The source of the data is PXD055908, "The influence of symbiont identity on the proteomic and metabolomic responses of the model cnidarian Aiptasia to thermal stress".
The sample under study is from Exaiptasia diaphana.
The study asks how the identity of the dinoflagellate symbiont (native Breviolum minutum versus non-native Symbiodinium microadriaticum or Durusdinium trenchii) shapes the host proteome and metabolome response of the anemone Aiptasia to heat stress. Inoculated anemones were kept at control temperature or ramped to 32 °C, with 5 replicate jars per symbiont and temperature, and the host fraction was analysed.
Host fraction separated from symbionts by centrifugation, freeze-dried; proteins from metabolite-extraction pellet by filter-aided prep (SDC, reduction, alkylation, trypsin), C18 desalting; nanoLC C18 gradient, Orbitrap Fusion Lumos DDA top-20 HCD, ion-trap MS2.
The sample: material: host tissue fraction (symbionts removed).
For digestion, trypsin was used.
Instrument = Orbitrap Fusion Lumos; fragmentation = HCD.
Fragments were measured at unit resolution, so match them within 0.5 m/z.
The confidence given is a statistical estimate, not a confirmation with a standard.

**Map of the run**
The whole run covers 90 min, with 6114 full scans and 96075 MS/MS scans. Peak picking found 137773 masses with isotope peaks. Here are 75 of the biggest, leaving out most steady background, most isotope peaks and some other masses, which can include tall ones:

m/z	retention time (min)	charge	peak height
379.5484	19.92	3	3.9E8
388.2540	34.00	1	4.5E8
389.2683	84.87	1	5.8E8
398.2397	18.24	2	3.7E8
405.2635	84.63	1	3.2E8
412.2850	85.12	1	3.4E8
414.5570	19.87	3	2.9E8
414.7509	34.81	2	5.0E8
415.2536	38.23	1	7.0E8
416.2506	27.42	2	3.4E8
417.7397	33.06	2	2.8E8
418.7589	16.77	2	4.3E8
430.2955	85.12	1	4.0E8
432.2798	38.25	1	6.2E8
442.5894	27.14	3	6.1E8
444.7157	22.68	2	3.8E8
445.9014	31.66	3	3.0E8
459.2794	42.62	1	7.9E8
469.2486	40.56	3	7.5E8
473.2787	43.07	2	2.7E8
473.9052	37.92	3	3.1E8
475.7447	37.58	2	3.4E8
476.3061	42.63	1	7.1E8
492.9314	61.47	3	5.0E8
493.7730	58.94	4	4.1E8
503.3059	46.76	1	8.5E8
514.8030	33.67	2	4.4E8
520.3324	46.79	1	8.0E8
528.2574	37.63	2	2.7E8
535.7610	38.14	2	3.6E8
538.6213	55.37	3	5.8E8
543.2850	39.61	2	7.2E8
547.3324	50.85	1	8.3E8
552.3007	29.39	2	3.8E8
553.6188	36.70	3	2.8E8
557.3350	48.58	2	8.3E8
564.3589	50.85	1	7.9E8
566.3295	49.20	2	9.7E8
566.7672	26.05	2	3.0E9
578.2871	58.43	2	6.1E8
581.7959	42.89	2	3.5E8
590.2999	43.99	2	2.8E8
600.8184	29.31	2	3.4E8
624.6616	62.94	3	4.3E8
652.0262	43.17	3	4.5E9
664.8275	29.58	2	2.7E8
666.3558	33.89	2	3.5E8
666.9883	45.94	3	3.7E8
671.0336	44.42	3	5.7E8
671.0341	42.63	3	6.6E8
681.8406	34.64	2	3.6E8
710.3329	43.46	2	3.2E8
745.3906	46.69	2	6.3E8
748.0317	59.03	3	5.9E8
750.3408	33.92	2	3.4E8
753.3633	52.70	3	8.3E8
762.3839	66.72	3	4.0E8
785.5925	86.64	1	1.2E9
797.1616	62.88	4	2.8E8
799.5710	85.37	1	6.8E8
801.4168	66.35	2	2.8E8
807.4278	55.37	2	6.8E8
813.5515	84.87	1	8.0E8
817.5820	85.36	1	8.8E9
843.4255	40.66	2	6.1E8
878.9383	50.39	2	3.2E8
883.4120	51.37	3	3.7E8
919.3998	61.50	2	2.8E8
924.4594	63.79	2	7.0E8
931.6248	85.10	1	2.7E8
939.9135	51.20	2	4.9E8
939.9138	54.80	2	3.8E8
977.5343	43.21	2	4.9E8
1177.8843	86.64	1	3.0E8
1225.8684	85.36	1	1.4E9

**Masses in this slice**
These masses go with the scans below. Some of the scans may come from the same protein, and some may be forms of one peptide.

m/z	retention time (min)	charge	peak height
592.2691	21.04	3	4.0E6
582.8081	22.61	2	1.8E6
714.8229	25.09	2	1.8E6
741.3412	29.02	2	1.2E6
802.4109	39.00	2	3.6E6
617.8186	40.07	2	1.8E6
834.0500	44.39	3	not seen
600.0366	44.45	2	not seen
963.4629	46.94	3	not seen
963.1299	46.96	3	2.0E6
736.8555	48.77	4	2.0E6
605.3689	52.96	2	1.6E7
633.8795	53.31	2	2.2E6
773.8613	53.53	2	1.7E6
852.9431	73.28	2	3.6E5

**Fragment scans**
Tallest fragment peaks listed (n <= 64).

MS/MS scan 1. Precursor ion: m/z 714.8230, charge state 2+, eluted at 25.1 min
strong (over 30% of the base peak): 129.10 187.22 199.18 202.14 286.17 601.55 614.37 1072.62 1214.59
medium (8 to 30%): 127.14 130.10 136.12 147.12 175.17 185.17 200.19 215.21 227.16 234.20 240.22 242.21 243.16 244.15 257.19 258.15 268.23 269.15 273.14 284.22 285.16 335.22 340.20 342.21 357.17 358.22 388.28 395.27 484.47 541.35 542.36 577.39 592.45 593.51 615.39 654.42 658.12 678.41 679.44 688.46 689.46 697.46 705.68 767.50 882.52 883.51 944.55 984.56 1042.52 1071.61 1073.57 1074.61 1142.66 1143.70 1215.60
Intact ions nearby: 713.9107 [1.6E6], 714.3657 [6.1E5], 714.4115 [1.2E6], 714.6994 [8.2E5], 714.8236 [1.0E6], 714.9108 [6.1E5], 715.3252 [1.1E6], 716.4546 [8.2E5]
Fragment ions: 147.12: y1, 234.20: y2, 335.22: y3, 577.39: y5, 678.41: y6, 882.52: y8, 1042.52: y9, 1214.59: y11, 215.21: b2, 129.10: y1-18, 187.22: a2, 679.44: y6 M+1, 1215.60: y11 M+1
Leading candidate: TLGDC(cam)GFTNQTSK (0.99)

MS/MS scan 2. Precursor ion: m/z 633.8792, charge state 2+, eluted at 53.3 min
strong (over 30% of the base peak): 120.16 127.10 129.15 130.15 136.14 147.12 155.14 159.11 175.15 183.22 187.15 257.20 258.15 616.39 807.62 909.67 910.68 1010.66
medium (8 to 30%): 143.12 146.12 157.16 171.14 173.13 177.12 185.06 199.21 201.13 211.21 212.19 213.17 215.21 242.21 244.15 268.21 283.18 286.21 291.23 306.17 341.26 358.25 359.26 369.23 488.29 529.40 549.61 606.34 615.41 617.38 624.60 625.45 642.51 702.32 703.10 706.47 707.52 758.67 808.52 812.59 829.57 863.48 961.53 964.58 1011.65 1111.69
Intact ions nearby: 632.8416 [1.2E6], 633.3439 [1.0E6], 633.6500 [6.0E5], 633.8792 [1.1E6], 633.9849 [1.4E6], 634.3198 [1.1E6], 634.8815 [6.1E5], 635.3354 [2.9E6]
Fragment ions: 175.15: y1, 359.26: y3, 529.40: y5, 642.51: y6, 812.59: y8, 909.67: y9, 1010.66: y10, 129.15: b1, 257.20: b2, 358.25: b3, 157.16: y1-18, 961.53: b10-18, 341.26: y3-18 or b3-17, 910.68: y9 M+1, 1011.65: y10 M+1
Leading candidate: (cam)-AQTPAVLGLALR (0.85)

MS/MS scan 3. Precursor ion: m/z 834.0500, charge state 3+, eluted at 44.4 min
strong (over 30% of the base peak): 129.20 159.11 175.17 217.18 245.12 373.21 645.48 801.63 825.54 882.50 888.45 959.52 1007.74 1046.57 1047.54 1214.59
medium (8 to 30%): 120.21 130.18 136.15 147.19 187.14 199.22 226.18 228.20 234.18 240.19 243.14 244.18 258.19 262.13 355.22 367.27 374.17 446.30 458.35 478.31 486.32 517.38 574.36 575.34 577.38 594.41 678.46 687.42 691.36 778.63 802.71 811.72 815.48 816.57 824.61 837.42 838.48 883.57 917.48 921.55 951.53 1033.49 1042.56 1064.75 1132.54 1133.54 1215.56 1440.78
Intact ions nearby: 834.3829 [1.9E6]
Fragment ions: 147.19: y1, 234.18: y2, 577.38: y5, 678.46: y6, 825.54: y7, 882.50: y8, 1042.56: y9, 1214.59: y11, 1007.74: y18^2+, 245.12: b2, 373.21: b3, 486.32: b4, 129.20: y1-18, 446.30: y4-17, 355.22: b3-18, 217.18: a2, 120.21: imm F, 374.17: b3 M+1, 883.57: y8 M+1, 1215.56: y11 M+1
Leading candidate: DEQILDDNKTLGDC(cam)GFTNQTSK with an M+1 precursor (0.95)

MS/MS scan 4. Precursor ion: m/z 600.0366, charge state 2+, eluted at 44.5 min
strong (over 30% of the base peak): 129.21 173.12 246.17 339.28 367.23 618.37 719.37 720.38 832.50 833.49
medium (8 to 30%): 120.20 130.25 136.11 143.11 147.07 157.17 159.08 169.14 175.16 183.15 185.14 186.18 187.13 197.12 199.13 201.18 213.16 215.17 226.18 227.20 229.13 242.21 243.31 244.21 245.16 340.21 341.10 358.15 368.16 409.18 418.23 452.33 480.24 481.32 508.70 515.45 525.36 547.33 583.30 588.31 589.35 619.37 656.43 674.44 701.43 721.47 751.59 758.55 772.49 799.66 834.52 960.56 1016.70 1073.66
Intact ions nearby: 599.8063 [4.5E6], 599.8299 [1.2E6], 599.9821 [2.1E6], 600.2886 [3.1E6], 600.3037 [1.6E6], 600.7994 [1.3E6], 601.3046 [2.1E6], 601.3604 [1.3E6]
Fragment ions: no assignments
Leading candidate: unidentified

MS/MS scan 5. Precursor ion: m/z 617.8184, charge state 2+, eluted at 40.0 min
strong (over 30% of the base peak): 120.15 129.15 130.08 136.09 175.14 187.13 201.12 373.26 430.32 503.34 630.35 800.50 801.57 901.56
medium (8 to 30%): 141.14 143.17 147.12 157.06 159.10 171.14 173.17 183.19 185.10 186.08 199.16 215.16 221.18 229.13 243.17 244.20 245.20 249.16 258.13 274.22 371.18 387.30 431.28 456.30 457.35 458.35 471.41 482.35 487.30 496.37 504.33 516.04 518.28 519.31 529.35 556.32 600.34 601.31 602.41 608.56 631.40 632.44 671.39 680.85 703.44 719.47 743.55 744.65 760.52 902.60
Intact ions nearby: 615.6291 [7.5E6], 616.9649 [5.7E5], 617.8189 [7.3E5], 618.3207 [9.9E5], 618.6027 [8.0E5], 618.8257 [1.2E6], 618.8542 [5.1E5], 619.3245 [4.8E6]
Fragment ions: 147.12: y1, 373.26: y3, 430.32: y4, 529.35: y5, 630.35: y6, 743.55: y7, 800.50: y8, 901.56: y9, 187.13: b2, 129.15: y1-18, 159.10: a2, 120.15: imm F, 431.28: y4 M+1, 631.40: y6 M+1, 801.57: y8 M+1, 902.60: y9 M+1
Leading candidate: ADFTGITVGPEK (0.99)

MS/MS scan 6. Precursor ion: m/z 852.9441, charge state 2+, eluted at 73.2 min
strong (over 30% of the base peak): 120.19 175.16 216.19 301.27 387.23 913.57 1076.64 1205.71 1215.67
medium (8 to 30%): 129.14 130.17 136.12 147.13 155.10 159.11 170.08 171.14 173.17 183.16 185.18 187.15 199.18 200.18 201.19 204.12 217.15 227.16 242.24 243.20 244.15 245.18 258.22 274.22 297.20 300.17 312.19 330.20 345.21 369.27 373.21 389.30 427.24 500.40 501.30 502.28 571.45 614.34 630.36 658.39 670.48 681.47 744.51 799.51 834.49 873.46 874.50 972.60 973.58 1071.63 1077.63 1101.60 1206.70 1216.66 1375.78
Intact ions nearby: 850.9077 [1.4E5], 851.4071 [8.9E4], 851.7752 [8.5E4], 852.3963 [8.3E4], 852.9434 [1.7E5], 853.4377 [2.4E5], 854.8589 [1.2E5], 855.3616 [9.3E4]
Fragment ions: 175.16: y1, 274.22: y2, 500.40: y4, 571.45: y5, 670.48: y6, 799.51: y7, 913.57: y8, 1076.64: y9, 1205.71: y10, 1375.78: y12, 201.19: b2, 330.20: b3, 183.16: b2-18, 312.19: b3-18, 173.17: a2, 369.27: y3-18 or b4-18, 387.23: b4 or y3, 136.12: imm Y, 1077.63: y9 M+1, 1206.70: y10 M+1
Leading candidate: (ac)-ASEGLEYNEVALLVR (0.99)

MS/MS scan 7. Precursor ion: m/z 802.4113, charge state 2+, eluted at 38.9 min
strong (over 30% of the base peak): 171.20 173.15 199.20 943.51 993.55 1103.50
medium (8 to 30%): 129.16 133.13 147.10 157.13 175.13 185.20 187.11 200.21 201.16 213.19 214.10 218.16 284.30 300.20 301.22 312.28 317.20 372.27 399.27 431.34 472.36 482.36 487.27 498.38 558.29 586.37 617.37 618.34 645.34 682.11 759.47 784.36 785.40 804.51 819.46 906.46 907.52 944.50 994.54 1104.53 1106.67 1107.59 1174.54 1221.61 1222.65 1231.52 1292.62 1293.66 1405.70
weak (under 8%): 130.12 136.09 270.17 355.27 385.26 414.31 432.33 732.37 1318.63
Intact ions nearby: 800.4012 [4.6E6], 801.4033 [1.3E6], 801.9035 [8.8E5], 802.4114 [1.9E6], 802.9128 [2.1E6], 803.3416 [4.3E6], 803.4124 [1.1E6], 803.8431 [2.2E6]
Fragment ions: 147.10: y1, 218.16: y2, 317.20: y3, 431.34: y4, 617.37: y6, 732.37: y7, 819.46: y8, 906.46: y9, 993.55: y10, 1106.67: y11, 1221.61: y12, 1292.62: y13, 1405.70: y14, 199.20: b2, 312.28: b3, 498.38: b5, 129.16: y1-18, 201.16: y2-17, 300.20: y3-17, 414.31: y4-17, 171.20: a2, 284.30: a3, 355.27: a4, 907.52: y9 M+1, 994.54: y10 M+1, 1222.65: y12 M+1, 1293.66: y13 M+1
Leading candidate: VVIADLSSSDGENVAK (0.99)

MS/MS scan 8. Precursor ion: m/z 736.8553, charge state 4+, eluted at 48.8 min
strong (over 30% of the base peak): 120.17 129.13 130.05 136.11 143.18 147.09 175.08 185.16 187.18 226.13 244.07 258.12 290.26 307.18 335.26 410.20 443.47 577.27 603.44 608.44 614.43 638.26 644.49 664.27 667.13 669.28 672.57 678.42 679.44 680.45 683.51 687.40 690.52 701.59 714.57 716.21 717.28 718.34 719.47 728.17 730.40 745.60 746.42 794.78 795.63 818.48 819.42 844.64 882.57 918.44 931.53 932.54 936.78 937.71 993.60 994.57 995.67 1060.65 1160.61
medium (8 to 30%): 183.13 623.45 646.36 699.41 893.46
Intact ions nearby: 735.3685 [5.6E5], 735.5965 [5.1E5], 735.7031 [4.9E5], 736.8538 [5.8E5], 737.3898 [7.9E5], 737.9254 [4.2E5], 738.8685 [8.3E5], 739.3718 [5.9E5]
Against scan 1, the neutral mass is about 1515.76 Da heavier. Recurring here: scan 1's y1, y3, y5, y6 and y8.
Fragment ions: 147.09: y1, 335.26: y3, 577.27: y5, 678.42: y6, 882.57: y8, 664.27: y12^2+, 893.46: y16^2+, 818.48: b6, 931.53: b7, 1060.65: b18^2+, 129.13: y1-18, 143.18: a1, 290.26: a2, 120.17: imm F, 679.44: y6 M+1, 819.42: b6 M+1
Leading candidate: (cam)-LFKDEQILDDNKTLGDC(cam)GFTNQTSK (0.55) or LFKDE(cam)QILDDNKTLGDC(cam)GFTNQTSK (0.10) or LFKD(cam)EQILDDNKTLGDC(cam)GFTNQTSK (0.05)
The site of the modification is ambiguous.

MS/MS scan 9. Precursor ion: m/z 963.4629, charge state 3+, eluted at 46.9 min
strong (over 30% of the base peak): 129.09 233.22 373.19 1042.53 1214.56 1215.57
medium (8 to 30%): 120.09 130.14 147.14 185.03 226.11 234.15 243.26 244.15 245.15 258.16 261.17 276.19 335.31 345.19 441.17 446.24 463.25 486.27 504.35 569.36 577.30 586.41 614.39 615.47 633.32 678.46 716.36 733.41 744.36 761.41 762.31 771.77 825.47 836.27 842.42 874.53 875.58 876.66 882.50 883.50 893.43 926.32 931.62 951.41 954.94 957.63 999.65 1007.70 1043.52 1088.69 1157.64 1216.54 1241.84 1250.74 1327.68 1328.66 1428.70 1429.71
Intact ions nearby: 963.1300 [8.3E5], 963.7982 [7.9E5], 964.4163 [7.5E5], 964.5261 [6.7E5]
Fragment ions: 147.14: y1, 335.31: y3, 463.25: y4, 577.30: y5, 678.46: y6, 825.47: y7, 882.50: y8, 1042.53: y9, 1157.64: y10, 1214.56: y11, 1327.68: y12, 1428.70: y13, 836.27: y15^2+, 893.43: y16^2+, 1007.70: y18^2+, 261.17: b2, 504.35: b4, 633.32: b5, 761.41: b6, 874.53: b7, 129.09: y1-18, 243.26: b2-18, 486.27: b4-18, 233.22: a2, 733.41: a6, 120.09: imm F, 875.58: b7 M+1, 1043.52: y9 M+1, 1215.57: y11 M+1, 1328.66: y12 M+1
Leading candidate: LFKDEQILDDNKTLGDC(cam)GFTNQTSK with an M+1 precursor (0.90) or LFKDEQILDDN(deam)KTLGDC(cam)GFTNQTSK (0.05)
The 1 Da shift has two readings: isotope or deamidation.

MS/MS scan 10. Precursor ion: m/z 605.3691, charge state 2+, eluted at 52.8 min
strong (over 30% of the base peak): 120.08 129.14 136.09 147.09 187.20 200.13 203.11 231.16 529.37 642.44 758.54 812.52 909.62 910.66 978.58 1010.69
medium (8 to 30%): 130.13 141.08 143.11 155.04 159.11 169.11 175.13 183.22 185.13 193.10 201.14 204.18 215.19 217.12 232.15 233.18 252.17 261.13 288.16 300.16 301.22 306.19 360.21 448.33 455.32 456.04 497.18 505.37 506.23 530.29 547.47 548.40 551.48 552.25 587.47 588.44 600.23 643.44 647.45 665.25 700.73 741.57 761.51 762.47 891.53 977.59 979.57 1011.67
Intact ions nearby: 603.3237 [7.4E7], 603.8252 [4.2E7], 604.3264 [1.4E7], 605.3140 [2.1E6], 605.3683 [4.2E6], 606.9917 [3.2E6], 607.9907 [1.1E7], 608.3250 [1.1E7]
Compared with scan 2, the neutral mass is about 57.02 Da lighter. Shared peaks include that scan's y1, y5, y6, y8, y9 and y10. Shifted by that mass: scan 2's b2 to 200.13, b3 to 301.22.
Fragment ions: 175.13: y1, 288.16: y2, 529.37: y5, 642.44: y6, 741.57: y7, 812.52: y8, 909.62: y9, 1010.69: y10, 200.13: b2, 301.22: b3, 455.32: y4-17 or y9^2+, 530.29: y5 M+1, 643.44: y6 M+1, 910.66: y9 M+1, 1011.67: y10 M+1
Leading candidate: AQTPAVLGLALR (0.99)

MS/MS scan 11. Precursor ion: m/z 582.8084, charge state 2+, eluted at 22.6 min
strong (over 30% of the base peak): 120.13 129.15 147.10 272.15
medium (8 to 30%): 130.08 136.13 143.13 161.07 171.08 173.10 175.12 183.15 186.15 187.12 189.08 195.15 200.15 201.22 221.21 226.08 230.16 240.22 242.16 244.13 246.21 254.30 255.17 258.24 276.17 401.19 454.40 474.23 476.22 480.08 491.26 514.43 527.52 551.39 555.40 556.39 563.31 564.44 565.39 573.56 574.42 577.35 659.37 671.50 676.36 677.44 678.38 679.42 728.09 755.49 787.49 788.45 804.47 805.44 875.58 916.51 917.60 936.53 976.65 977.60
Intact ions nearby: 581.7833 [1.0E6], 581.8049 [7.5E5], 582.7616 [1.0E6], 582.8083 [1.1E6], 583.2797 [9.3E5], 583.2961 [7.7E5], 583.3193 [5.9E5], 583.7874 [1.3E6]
Fragment ions: 147.10: y1, 276.17: y2, 476.22: y4, 563.31: y5, 676.36: y6, 804.47: y7, 875.58: y8, 976.65: y9, 189.08: b2, 129.15: y1-18, 659.37: y6-17, 171.08: b2-18, 272.15: b3-18, 161.07: a2
Leading candidate: TSTAQISSLEK (0.99)

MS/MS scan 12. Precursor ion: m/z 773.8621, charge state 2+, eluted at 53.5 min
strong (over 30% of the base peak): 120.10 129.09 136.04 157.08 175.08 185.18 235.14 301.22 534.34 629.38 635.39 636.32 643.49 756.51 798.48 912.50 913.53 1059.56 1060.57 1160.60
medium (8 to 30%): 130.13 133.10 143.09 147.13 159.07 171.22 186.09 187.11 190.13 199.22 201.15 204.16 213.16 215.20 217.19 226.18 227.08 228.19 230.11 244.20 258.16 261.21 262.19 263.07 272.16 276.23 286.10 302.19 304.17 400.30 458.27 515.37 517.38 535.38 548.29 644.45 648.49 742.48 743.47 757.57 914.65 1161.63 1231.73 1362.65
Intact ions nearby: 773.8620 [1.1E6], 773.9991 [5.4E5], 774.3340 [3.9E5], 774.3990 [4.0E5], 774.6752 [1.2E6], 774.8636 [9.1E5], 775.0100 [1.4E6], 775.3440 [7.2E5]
Fragment ions: 175.08: y1, 534.34: y4, 798.48: y6, 912.50: y7, 1059.56: y8, 1160.60: y9, 1362.65: y11, 185.18: b2, 517.38: y4-17, 244.20: a3, 157.08: a2 or y1-18, 272.16: b3 or y2-18, 635.39: y5 or b6, 120.10: imm F, 136.04: imm Y, 535.38: y4 M+1, 913.53: y7 M+1, 1060.57: y8 M+1, 1161.63: y9 M+1
Leading candidate: LASDTFNYTPFDR (0.99)

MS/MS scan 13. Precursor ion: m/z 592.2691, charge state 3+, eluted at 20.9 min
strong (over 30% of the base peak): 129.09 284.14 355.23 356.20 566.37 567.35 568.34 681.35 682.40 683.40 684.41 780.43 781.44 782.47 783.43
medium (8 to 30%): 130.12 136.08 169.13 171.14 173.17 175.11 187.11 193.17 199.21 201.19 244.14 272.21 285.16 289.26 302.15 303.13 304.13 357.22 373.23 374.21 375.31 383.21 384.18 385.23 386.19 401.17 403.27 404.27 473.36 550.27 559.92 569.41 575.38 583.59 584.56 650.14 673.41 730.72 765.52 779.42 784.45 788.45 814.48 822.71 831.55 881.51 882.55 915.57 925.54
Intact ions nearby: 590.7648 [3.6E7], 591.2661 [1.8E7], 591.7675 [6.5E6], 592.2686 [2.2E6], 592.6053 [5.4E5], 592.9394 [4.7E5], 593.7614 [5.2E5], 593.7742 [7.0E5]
Fragment ions: 175.11: y1, 289.26: y2, 473.36: y4, 673.41: y6, 788.45: y7, 925.54: y8, 730.72: y12^2+, 831.55: y14^2+, 201.19: b2, 173.17: a2, 136.08: imm Y
Leading candidate: LSNYENEHDAEAINR (0.99)

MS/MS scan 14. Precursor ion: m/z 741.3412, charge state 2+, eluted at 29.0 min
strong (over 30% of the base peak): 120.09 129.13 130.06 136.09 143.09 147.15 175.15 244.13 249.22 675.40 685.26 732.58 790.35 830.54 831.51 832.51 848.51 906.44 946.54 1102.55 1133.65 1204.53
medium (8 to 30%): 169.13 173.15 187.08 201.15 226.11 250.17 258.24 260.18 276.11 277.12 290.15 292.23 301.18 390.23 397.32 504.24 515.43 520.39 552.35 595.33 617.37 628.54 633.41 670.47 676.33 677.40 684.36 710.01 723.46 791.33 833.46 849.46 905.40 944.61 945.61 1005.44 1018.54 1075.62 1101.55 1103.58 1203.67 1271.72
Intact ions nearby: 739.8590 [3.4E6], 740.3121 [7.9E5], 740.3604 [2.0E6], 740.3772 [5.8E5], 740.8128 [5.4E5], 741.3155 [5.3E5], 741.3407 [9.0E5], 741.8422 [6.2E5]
Fragment ions: 147.15: y1, 276.11: y2, 633.41: y5, 848.51: y7, 1018.54: y9, 1133.65: y10, 129.13: y1-18, 258.24: y2-18, 944.61: y8-17, 617.37: b6-17, 1075.62: b10-18, 504.24: b5-17 or y4, 831.51: b8-18 or y7-17, 732.58: p-18^2+
Leading candidate: YGQDGISQEDIEK (0.99)

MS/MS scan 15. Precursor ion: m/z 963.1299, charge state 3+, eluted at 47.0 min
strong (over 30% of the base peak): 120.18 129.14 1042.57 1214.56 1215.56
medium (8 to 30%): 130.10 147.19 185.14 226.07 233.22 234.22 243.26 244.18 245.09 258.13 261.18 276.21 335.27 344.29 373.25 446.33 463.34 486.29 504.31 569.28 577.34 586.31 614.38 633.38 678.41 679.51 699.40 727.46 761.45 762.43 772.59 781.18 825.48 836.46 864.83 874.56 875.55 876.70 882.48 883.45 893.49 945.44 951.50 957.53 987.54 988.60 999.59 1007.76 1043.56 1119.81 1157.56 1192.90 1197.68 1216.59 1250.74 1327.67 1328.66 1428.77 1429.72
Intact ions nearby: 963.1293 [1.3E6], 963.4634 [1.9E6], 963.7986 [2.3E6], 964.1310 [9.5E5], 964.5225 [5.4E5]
Against scan 1, this peptide measures about 1458.74 Da heavier. Shared peaks include scan 1's y1, y2, y3, y5, y6, y8, y9 and y11.
Fragment ions: 147.19: y1, 234.22: y2, 335.27: y3, 463.34: y4, 577.34: y5, 678.41: y6, 825.48: y7, 882.48: y8, 1042.57: y9, 1157.56: y10, 1214.56: y11, 1327.67: y12, 1428.77: y13, 893.49: y16^2+, 1007.76: y18^2+, 1192.90: y21^2+, 876.70: y23^3+, 261.18: b2, 504.31: b4, 633.38: b5, 761.45: b6, 874.56: b7, 987.54: b8, 781.18: b13^2+, 129.14: y1-18, 446.33: y4-17, 243.26: b2-18, 486.29: b4-18, 233.22: a2, 957.53: p-18^3+, 120.18: imm F, 762.43: b6 M+1, 875.55: b7 M+1, 883.45: y8 M+1, 988.60: b8 M+1, 1043.56: y9 M+1, 1215.56: y11 M+1, 1328.66: y12 M+1, 1429.72: y13 M+1
Leading candidate: LFKDEQILDDNKTLGDC(cam)GFTNQTSK (0.99)

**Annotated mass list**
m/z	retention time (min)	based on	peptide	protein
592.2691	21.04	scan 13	LSNYENEHDAEAINR	LRAT domain-containing protein (A0A913YGI7)
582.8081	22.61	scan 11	TSTAQISSLEK	LRAT domain-containing protein (A0A913YGI7)
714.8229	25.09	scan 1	TLGDC(cam)GFTNQTSK	Elongin-B (A0A913Y4V1)
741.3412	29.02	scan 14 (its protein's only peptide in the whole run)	YGQDGISQEDIEK	ABC-type xenobiotic transporter (A0A913WW63) (rests on one peptide)
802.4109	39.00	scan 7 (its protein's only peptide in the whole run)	VVIADLSSSDGENVAK	3-hydroxyacyl-CoA dehydrogenase type-2 (A0A913WXZ2) (rests on one peptide)
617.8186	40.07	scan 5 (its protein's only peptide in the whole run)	ADFTGITVGPEK	Serpin domain-containing protein (A0A913XD00) (rests on one peptide)
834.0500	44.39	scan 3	DEQILDDNKTLGDC(cam)GFTNQTSK with an M+1 precursor	Elongin-B (A0A913Y4V1)
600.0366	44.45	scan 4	unknown	-
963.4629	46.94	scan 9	LFKDEQILDDNKTLGDC(cam)GFTNQTSK with an M+1 precursor	Elongin-B (A0A913Y4V1)
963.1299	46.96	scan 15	LFKDEQILDDNKTLGDC(cam)GFTNQTSK	Elongin-B (A0A913Y4V1)
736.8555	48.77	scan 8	(cam)-LFKDEQILDDNKTLGDC(cam)GFTNQTSK (uncertain)	Elongin-B (A0A913Y4V1), if the peptide is right
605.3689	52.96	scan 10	AQTPAVLGLALR	Elongin-B (A0A913Y4V1)
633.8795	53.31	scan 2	(cam)-AQTPAVLGLALR	Elongin-B (A0A913Y4V1)
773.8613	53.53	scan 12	LASDTFNYTPFDR	Phosphatidylinositol 4-kinase type 2 (A0A913X7W3)
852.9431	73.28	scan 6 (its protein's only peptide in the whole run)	(ac)-ASEGLEYNEVALLVR	FACT complex subunit SSRP1 (A0A913Y1E7) (rests on one peptide)

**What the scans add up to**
- Scans 1, 2, 3, 9, 10 and 15: 4 peptides of Elongin-B (A0A913Y4V1). These scans cover residues 46-82 of its 118 residues. Scan 8 may belong here too.
- Scans 11 and 13: 2 peptides of LRAT domain-containing protein (A0A913YGI7). These scans cover residues 455-465 and 733-747 of its 1009 residues.